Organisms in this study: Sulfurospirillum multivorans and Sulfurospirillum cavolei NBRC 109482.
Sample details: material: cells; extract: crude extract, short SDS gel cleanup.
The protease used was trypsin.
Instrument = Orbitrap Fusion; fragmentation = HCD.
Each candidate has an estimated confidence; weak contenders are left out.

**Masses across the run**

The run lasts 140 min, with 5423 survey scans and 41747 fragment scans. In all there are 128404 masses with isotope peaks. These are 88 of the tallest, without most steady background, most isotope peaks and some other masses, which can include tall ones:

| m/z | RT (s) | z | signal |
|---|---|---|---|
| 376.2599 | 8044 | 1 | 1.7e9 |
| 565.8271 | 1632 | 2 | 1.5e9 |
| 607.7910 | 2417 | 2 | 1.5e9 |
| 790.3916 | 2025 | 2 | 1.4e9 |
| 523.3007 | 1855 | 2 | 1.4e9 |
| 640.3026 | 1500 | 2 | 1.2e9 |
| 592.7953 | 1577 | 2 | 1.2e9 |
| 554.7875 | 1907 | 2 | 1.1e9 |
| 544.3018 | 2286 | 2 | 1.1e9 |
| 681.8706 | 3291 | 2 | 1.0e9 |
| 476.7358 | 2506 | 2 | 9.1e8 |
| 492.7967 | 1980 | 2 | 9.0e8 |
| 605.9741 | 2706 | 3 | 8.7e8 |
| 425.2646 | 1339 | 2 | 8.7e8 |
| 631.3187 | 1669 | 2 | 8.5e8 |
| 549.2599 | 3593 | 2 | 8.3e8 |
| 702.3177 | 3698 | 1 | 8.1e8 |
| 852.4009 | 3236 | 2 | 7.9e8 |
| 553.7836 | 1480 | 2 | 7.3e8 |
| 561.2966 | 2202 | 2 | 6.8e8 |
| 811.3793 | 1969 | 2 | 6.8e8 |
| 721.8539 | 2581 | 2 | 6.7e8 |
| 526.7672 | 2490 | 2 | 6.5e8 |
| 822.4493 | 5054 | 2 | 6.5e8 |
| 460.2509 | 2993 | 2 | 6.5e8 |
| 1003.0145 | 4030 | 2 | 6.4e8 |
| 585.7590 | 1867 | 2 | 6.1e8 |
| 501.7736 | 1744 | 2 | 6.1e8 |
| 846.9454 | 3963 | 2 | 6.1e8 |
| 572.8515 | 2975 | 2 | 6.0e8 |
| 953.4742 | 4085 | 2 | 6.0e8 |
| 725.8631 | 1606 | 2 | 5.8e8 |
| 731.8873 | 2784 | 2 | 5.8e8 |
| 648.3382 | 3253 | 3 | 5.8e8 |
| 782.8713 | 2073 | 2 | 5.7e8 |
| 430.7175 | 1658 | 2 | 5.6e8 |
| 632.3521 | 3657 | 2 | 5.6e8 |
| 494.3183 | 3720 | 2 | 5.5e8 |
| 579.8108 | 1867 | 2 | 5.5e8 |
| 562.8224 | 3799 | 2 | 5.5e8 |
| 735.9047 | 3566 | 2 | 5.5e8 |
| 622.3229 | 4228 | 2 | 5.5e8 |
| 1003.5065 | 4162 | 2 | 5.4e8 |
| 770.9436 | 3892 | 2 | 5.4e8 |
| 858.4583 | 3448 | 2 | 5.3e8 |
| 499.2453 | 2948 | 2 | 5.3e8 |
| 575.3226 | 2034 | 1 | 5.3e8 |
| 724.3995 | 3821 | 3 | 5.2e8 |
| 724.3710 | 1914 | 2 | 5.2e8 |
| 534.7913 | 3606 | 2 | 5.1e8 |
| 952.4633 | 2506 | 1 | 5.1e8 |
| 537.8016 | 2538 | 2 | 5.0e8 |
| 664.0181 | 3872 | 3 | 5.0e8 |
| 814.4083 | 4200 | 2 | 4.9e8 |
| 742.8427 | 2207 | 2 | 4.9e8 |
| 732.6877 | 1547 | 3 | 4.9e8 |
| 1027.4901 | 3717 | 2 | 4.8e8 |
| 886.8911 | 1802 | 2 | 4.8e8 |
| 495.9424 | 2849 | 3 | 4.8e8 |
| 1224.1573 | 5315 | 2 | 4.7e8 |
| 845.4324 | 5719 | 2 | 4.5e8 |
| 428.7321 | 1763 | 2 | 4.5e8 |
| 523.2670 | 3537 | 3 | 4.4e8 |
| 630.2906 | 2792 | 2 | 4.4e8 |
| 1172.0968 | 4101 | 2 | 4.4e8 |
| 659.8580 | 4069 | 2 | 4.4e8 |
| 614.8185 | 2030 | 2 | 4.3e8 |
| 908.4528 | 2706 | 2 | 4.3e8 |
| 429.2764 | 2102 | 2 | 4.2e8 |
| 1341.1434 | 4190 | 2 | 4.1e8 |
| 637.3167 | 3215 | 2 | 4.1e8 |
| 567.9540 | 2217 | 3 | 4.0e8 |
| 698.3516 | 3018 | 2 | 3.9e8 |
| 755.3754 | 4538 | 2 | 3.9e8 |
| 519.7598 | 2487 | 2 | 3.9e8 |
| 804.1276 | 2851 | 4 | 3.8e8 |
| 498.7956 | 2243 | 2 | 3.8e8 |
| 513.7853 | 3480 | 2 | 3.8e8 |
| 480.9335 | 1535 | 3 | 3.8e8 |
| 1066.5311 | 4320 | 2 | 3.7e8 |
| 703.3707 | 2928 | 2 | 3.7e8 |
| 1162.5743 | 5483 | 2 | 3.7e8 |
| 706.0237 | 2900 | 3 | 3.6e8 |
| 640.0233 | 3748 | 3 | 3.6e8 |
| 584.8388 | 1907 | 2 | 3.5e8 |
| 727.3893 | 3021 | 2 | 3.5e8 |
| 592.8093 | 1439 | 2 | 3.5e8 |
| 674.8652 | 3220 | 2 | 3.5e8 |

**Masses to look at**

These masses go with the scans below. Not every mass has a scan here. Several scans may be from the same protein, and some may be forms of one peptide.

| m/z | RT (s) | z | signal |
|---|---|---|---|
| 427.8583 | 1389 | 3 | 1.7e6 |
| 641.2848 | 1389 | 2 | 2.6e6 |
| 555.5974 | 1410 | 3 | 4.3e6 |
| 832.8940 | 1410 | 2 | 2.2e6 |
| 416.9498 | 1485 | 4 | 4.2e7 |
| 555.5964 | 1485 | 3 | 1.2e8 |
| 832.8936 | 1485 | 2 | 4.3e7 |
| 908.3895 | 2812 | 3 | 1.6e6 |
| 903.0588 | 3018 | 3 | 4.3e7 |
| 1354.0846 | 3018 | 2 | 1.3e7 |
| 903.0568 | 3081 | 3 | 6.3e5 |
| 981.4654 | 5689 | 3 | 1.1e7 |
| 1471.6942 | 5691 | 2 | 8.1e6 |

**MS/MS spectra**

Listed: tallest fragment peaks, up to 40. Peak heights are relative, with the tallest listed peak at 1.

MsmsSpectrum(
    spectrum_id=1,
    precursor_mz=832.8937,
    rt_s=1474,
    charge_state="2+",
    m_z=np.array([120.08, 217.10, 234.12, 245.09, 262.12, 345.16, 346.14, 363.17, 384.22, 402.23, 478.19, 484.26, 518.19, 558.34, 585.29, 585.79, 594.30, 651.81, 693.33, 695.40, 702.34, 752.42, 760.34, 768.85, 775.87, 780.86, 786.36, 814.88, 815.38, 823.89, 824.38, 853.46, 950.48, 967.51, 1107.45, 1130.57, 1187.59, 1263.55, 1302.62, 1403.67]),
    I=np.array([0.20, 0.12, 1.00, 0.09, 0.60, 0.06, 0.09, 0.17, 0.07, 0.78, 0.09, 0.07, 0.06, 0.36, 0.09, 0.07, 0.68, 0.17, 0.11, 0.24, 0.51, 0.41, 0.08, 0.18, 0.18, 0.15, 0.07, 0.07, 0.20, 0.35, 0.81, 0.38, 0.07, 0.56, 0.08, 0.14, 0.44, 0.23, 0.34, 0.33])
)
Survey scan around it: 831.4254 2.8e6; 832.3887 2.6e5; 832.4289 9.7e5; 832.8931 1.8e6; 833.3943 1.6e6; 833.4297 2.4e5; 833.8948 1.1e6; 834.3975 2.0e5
Potential peptides:
#1 NFTDGYNTGHRPGTK [99%]
Source protein: Glutamine synthetase (glnA, A0AA86E056)
Fragment annotation: a2 at 234.12, precursor-NH3²⁺ at 824.38, y4 at 402.23, y11²⁺ at 594.30, b2 at 262.12, y9 at 967.51, y13²⁺ at 702.34, y11 at 1187.59, y7 at 752.42, y8 at 853.46, y5 at 558.34, precursor-H2O²⁺ at 823.89, y12 at 1302.62, y13 at 1403.67, y6 at 695.40, b11 at 1263.55, Imm-F at 120.08, y14²⁺ at 775.87, b3 at 363.17, y12²⁺ at 651.81, y10 at 1130.57, y13-H2O²⁺ at 693.33, b3-NH3 at 346.14, b2-NH3 at 245.09, y11-H2O²⁺ at 585.29, b4 at 478.19, b10 at 1107.45, y4-H2O at 384.22, y11-NH3²⁺ at 585.79, y9-NH3 at 950.48, y9²⁺ at 484.26, b5-NH3 at 518.19, b3-H2O at 345.16

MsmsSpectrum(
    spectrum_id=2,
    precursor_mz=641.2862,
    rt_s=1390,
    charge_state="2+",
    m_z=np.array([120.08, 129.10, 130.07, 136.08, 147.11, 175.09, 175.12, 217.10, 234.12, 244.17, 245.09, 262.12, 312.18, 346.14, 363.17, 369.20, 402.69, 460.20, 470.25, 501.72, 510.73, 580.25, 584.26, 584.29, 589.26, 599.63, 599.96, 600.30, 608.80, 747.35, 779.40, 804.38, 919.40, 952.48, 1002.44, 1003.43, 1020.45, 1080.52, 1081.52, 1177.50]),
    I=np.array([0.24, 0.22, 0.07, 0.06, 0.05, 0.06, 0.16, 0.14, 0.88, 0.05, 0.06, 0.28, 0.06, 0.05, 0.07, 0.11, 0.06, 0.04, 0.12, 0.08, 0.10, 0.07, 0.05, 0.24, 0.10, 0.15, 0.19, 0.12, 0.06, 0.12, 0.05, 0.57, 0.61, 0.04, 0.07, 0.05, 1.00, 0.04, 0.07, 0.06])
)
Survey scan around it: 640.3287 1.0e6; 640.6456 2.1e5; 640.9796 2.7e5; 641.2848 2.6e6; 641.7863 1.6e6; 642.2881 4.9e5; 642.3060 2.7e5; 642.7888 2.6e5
Against scan 1, this peptide measures about 383.21 Da lighter. Shared peaks include that scan's b2 and b3. Moved by the same mass: scan 1's y5 to 175.12 (y1 here), y6 to 312.18 (y2 here), y7 to 369.20 (y3 here), y8 to 470.25 (y4 here), y9 to 584.29 (y5 here).
Potential peptides:
#1 NFTDGYNTGHR [99%]
Source protein: Glutamine synthetase (glnA, A0AA86E056)
Fragment annotation: y9 at 1020.45, a2 at 234.12, y8 at 919.40, y7 at 804.38, b2 at 262.12, Imm-F at 120.08, y5 at 584.29, y1 at 175.12, y6 at 747.35, y4 at 470.25, y3 at 369.20, y9²⁺ at 510.73, y9-H2O²⁺ at 501.72, b3 at 363.17, y9-H2O at 1002.44, Imm-Y at 136.08, y7²⁺ at 402.69, b2-NH3 at 245.09, y2 at 312.18, b3-NH3 at 346.14, y10²⁺ at 584.26, y9-NH3 at 1003.43, y8²⁺ at 460.20

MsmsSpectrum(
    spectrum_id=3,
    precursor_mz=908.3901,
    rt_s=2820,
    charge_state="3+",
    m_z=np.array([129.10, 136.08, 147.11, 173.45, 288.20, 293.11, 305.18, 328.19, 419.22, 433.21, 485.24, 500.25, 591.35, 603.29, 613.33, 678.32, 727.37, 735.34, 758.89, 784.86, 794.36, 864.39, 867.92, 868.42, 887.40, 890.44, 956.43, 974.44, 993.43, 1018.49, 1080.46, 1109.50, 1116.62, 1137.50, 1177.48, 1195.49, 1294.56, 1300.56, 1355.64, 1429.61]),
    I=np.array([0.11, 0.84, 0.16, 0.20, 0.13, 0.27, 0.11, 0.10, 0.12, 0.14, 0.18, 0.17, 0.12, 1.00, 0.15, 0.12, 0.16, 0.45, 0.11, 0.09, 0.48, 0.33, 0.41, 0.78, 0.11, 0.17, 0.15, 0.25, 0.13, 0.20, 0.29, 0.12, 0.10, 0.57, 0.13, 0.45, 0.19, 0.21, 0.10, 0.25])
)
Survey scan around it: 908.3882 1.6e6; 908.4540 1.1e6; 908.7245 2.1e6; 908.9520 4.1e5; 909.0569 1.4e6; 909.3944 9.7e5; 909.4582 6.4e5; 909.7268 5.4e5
Potential peptides:
#1 IRDDINC[+57.0215]SYYEVDSEEGGW[+15.9949]NSAK [75%]
#2 other [25%]
Source protein: Glutamine synthetase (glnA, A0AA86E056), if the peptide is right
Fragment annotation: y5-H2O at 603.29, Imm-Y at 136.08, b9 at 1137.50, y11 at 1195.49, y7 at 735.34, y8 at 864.39, y10 at 1080.46, int YE at 293.11, b8 at 974.44, b11 at 1429.61, b10 at 1300.56, y12 at 1294.56, b4 at 500.25, y1 at 147.11, b6 at 727.37, b5 at 613.33, b8-H2O at 956.43, y9 at 993.43, y11-H2O at 1177.48, a9 at 1109.50, y4 at 419.22, y6 at 678.32, y1-H2O at 129.10, b7 at 887.40, y3 at 305.18

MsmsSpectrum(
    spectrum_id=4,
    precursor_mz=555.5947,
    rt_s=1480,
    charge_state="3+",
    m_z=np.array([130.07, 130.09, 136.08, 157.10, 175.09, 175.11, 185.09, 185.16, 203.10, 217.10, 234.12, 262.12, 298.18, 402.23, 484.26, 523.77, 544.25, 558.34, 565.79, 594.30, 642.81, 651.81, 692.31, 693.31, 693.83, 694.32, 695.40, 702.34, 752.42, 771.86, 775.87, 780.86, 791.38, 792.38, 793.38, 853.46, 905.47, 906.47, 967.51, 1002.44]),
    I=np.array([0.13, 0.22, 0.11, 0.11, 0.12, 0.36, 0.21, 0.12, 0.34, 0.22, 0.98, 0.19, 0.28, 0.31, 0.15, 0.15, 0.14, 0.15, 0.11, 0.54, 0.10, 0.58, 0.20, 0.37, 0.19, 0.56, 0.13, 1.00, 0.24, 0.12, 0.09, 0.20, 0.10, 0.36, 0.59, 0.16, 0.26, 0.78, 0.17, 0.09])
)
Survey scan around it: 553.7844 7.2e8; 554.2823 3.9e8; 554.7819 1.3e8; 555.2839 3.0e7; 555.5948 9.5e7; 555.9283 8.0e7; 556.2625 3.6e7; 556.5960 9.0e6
Same neutral mass as scan 1, in a different charge state and at about the same time. Shared peaks include that scan's y7, y8, y9, y9²⁺, y11²⁺, y12²⁺, y13²⁺ and y14²⁺.
Potential peptides:
#1 NFTDGYNTGHRPGTK [90%]
Source protein: Glutamine synthetase (glnA, A0AA86E056)
Fragment annotation: y13²⁺ at 702.34, a2 at 234.12, y12²⁺ at 651.81, y11²⁺ at 594.30, y4 at 402.23, y7 at 752.42, y1-NH3 at 130.09, b2 at 262.12, y9 at 967.51, y8 at 853.46, y9²⁺ at 484.26, y5 at 558.34, y6 at 695.40, y10²⁺ at 565.79, Imm-Y at 136.08, y12-H2O²⁺ at 642.81, y14²⁺ at 775.87

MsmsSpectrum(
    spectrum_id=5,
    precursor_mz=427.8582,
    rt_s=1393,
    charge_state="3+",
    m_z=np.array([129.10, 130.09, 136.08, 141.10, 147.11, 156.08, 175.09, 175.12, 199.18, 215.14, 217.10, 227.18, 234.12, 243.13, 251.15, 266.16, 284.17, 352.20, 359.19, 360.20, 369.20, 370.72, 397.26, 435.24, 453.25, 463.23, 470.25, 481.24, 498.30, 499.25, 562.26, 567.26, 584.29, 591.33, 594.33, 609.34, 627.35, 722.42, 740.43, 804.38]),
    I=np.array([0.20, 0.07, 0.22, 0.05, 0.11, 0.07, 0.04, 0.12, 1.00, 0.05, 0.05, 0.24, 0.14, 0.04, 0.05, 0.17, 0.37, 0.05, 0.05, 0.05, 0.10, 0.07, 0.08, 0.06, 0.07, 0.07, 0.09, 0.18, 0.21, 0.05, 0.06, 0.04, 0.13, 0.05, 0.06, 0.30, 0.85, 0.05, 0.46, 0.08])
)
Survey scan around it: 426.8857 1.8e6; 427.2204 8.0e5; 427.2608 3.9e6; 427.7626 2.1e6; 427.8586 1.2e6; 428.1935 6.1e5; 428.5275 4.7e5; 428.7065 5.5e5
The same neutral mass as scan 2, in a different charge state and at about the same time. The peaks in common include that scan's y1, y3, y4, y5 and y7.
Potential peptides:
#1 NFTDGYNTGHR [90%]
Source protein: Glutamine synthetase (glnA, A0AA86E056)
Fragment annotation: Imm-Y at 136.08, a2 at 234.12, y5 at 584.29, y1 at 175.12, y3 at 369.20, y4 at 470.25, y7 at 804.38, y5-NH3 at 567.26

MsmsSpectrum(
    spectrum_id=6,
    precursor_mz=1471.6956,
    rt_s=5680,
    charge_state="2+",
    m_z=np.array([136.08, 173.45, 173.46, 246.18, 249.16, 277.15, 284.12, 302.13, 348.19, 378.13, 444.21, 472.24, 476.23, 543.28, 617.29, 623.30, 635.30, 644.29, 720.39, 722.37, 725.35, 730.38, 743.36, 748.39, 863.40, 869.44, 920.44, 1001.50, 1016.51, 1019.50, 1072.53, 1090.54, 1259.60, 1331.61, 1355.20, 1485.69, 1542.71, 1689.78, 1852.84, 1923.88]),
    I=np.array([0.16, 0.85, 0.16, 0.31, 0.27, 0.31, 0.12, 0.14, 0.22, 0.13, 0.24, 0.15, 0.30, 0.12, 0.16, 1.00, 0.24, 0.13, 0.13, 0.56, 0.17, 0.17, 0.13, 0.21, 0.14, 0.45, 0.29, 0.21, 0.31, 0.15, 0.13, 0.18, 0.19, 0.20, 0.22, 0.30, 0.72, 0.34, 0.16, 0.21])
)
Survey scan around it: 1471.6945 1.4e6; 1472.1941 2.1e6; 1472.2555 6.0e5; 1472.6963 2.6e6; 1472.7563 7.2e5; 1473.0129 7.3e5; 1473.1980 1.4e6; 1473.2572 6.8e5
Potential peptides:
#1 YLAETGLGDVAYFGPENEFFVFDDVK [99%]
Source protein: Glutamine synthetase (glnA, A0AA86E056)
Fragment annotation: y5 at 623.30, y13 at 1542.71, y6 at 722.37, y7 at 869.44, y14 at 1689.78, y2 at 246.18, y8 at 1016.51, b2 at 277.15, y4 at 476.23, y12 at 1485.69, b9 at 920.44, a2 at 249.16, b6 at 635.30, b3 at 348.19, y16 at 1923.88, b10-H2O at 1001.50, b7 at 748.39, y10 at 1259.60, b11 at 1090.54, b7-H2O at 730.38, Imm-Y at 136.08, y15 at 1852.84, b6-H2O at 617.29, b10 at 1019.50, int AET at 302.13, a7 at 720.39, int FDD at 378.13, b11-H2O at 1072.53, int GPE at 284.12

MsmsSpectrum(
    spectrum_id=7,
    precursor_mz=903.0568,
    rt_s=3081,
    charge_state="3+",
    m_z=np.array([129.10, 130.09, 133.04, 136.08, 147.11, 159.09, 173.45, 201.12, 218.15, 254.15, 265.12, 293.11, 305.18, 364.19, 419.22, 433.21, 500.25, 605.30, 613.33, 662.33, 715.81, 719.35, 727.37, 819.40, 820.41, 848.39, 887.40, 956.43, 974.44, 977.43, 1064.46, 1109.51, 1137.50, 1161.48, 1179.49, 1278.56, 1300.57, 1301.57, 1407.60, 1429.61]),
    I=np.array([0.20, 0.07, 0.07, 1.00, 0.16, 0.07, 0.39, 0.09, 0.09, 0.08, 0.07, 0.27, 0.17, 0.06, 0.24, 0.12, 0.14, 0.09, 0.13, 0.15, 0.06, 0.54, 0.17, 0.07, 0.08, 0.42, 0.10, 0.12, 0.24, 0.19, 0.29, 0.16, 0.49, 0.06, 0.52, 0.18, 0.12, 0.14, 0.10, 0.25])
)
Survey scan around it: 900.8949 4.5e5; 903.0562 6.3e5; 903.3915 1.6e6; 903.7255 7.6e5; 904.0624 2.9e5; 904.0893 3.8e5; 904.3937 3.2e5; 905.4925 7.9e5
Potential peptides:
#1 IRDDINC[+57.0215]SYYEVDSEEGGWNSAK [99%]
Source protein: Glutamine synthetase (glnA, A0AA86E056)
Fragment annotation: Imm-Y at 136.08, y7 at 719.35, y11 at 1179.49, b9 at 1137.50, y8 at 848.39, y10 at 1064.46, int YE at 293.11, b11 at 1429.61, y4 at 419.22, b8 at 974.44, y1-H2O at 129.10, y9 at 977.43, y12 at 1278.56, b6 at 727.37, y3 at 305.18, y1 at 147.11, a9 at 1109.51, y6 at 662.33, b4 at 500.25, b10 M+1 at 1301.57, b5 at 613.33, b8-H2O at 956.43, b10 at 1300.57, b7 at 887.40, y13 at 1407.60, y2 at 218.15, y2-NH3 at 201.12, y5 at 605.30, Imm-C(cam) at 133.04, int YE-CO at 265.12, y1-NH3 at 130.09, Imm-W at 159.09, y11-H2O at 1161.48, b6²⁺ at 364.19

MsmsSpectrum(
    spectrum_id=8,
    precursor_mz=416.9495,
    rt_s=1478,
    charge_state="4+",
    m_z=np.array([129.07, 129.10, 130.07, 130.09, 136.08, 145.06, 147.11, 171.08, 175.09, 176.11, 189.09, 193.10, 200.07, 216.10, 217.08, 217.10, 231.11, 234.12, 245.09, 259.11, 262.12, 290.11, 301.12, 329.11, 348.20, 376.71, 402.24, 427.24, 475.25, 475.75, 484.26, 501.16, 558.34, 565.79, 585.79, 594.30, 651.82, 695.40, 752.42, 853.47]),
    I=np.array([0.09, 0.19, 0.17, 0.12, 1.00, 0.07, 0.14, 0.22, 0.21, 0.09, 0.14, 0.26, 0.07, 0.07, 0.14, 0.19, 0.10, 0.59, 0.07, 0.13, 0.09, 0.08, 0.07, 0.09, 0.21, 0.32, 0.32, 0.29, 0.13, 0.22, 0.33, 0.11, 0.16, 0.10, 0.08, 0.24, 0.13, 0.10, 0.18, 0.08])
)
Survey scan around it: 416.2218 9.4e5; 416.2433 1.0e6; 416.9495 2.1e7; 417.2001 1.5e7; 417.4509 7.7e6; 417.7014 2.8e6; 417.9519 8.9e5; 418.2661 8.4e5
The same neutral mass as scan 1, in a different charge state and at about the same time. Recurring here: scan 1's y4, y5, y6, y7, y8, y9²⁺, y11²⁺ and y12²⁺.
Potential peptides:
#1 NFTDGYNTGHRPGTK [99%]
Source protein: Glutamine synthetase (glnA, A0AA86E056)
Fragment annotation: Imm-Y at 136.08, a2 at 234.12, y9²⁺ at 484.26, y4 at 402.24, y7²⁺ at 376.71, y8²⁺ at 427.24, y11²⁺ at 594.30, y9-NH3²⁺ at 475.75, y6²⁺ at 348.20, y1-H2O at 129.10, y7 at 752.42, y5 at 558.34, int TD-CO at 189.09, int TD at 217.08, y1 at 147.11, y9-H2O²⁺ at 475.25, y12²⁺ at 651.82, y1-NH3 at 130.09, y10²⁺ at 565.79, y6 at 695.40, b2 at 262.12, y8 at 853.47, y11-NH3²⁺ at 585.79, int NT at 216.10, b2-NH3 at 245.09

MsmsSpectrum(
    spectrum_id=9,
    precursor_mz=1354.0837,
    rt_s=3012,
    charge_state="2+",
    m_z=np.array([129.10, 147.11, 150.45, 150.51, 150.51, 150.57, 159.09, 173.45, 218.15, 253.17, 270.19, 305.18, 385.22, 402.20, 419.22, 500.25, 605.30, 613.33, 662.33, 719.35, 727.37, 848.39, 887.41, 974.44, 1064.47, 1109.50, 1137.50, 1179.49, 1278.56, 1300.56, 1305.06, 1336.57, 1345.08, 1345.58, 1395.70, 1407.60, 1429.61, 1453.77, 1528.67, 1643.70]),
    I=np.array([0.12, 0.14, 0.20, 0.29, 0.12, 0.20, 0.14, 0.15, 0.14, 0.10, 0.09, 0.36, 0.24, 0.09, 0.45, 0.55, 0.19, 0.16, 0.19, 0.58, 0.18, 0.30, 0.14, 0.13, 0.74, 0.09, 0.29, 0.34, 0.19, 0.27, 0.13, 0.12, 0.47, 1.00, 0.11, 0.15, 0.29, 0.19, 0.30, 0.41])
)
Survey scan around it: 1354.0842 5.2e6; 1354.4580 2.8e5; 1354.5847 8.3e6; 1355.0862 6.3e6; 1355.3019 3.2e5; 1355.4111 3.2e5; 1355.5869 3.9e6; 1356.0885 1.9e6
Same neutral mass as scan 7, in a different charge state. Shared peaks include scan 7's y5, y6, y7, y8, y10, y11, y12 and y13.
Potential peptides:
#1 IRDDINC[+57.0215]SYYEVDSEEGGWNSAK [99%]
Source protein: Glutamine synthetase (glnA, A0AA86E056)
Fragment annotation: precursor-NH3²⁺ at 1345.58, y10 at 1064.47, y7 at 719.35, b4 at 500.25, precursor-H2O²⁺ at 1345.08, y4 at 419.22, b13 at 1643.70, y3 at 305.18, y11 at 1179.49, y8 at 848.39, b12 at 1528.67, b9 at 1137.50, b11 at 1429.61, b10 at 1300.56, b3 at 385.22, y12 at 1278.56, y5 at 605.30, y6 at 662.33, b6 at 727.37, b5 at 613.33, y13 at 1407.60, y2 at 218.15, b7 at 887.41, Imm-W at 159.09, y1 at 147.11, b8 at 974.44, y1-H2O at 129.10, b2-NH3 at 253.17, y4-NH3 at 402.20, a9 at 1109.50, b2 at 270.19

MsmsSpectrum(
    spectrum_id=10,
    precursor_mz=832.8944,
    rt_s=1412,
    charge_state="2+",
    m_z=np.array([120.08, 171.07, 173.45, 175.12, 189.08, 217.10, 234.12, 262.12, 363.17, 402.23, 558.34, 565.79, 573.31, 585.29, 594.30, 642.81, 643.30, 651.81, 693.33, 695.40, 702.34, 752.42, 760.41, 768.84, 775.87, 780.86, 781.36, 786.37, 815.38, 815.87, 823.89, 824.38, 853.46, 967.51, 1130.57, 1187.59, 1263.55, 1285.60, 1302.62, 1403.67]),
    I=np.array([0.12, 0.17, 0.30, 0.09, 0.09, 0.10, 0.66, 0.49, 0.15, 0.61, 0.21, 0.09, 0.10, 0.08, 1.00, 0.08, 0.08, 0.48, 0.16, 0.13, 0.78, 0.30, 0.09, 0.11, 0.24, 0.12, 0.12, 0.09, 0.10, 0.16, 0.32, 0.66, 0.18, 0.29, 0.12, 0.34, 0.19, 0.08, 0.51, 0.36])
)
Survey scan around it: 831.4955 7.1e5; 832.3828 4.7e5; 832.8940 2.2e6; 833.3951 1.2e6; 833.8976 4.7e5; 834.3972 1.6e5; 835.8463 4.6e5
The same precursor as scan 1. Recurring here: scan 1's y10, y11, y11²⁺, y12, y12²⁺, y13, y13²⁺ and y14²⁺.
Potential peptides:
#1 NFTDGYNTGHRPGTK [99%]
Source protein: Glutamine synthetase (glnA, A0AA86E056)
Fragment annotation: y11²⁺ at 594.30, y13²⁺ at 702.34, precursor-NH3²⁺ at 824.38, a2 at 234.12, y4 at 402.23, y12 at 1302.62, b2 at 262.12, y12²⁺ at 651.81, y13 at 1403.67, y11 at 1187.59, precursor-H2O²⁺ at 823.89, y7 at 752.42, y9 at 967.51, y14²⁺ at 775.87, y5 at 558.34, b11 at 1263.55, y8 at 853.46, y13-H2O²⁺ at 693.33, b3 at 363.17, y6 at 695.40, Imm-F at 120.08, y10 at 1130.57, y10²⁺ at 565.79, y12-H2O²⁺ at 642.81, y11-H2O²⁺ at 585.29, y12-NH3 at 1285.60, y12-NH3²⁺ at 643.30

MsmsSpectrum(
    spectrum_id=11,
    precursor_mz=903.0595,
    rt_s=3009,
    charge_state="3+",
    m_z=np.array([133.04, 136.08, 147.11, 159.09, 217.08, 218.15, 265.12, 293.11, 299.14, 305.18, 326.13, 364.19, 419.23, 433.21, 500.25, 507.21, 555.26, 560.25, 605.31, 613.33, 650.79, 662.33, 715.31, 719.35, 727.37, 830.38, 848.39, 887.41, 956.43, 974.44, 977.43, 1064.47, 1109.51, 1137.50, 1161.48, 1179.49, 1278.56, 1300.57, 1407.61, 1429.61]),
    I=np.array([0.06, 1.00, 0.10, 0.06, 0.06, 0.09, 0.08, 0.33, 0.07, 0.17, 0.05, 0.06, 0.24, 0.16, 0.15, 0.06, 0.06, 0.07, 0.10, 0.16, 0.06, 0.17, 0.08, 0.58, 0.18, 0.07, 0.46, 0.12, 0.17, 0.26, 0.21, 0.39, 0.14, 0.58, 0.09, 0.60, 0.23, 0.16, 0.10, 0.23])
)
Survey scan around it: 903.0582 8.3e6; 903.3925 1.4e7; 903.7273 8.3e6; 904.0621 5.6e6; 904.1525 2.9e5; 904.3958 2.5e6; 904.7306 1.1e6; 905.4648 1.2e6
Same neutral mass as scan 9, in a different charge state and at about the same time. Shared peaks include scan 9's y5, y6, y7, y8, y10, y11, y12 and y13.
Potential peptides:
#1 IRDDINC[+57.0215]SYYEVDSEEGGWNSAK [99%]
Source protein: Glutamine synthetase (glnA, A0AA86E056)
Fragment annotation: Imm-Y at 136.08, y11 at 1179.49, y7 at 719.35, b9 at 1137.50, y8 at 848.39, y10 at 1064.47, int YE at 293.11, b8 at 974.44, y4 at 419.23, y12 at 1278.56, b11 at 1429.61, y9 at 977.43, b6 at 727.37, y6 at 662.33, b8-H2O at 956.43, y3 at 305.18, b10 at 1300.57, b5 at 613.33, b4 at 500.25, a9 at 1109.51, b7 at 887.41, y5 at 605.31, y1 at 147.11, y13 at 1407.61, y2 at 218.15, y11-H2O at 1161.48, b11²⁺ at 715.31, int YE-CO at 265.12, y8-H2O at 830.38, b9-H2O²⁺ at 560.25, b10²⁺ at 650.79, int YEVD at 507.21, int SE at 217.08, Imm-C(cam) at 133.04, b6²⁺ at 364.19, Imm-W at 159.09

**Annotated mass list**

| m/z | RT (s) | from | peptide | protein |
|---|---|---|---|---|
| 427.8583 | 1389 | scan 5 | NFTDGYNTGHR | glnA |
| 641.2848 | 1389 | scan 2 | NFTDGYNTGHR | glnA |
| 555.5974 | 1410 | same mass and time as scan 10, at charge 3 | NFTDGYNTGHRPGTK | glnA |
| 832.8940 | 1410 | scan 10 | NFTDGYNTGHRPGTK | glnA |
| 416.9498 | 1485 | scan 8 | NFTDGYNTGHRPGTK | glnA |
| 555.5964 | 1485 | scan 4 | NFTDGYNTGHRPGTK | glnA |
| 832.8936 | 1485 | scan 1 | NFTDGYNTGHRPGTK | glnA |
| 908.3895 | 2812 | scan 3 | IRDDINC[+57.0215]SYYEVDSEEGGW[+15.9949]NSAK (uncertain) | glnA, if the peptide is right |
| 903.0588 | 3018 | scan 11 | IRDDINC[+57.0215]SYYEVDSEEGGWNSAK | glnA |
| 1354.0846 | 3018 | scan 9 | IRDDINC[+57.0215]SYYEVDSEEGGWNSAK | glnA |
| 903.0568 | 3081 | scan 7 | IRDDINC[+57.0215]SYYEVDSEEGGWNSAK | glnA |
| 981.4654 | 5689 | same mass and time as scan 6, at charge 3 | YLAETGLGDVAYFGPENEFFVFDDVK | glnA |
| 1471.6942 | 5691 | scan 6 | YLAETGLGDVAYFGPENEFFVFDDVK | glnA |

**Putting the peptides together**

- Scans 1, 2, 4, 5, 6, 7, 8, 9, 10 and 11: 4 peptides of Glutamine synthetase (glnA, A0AA86E056). These scans cover residues 120-183 of its 476 residues. Scan 3 may belong here too.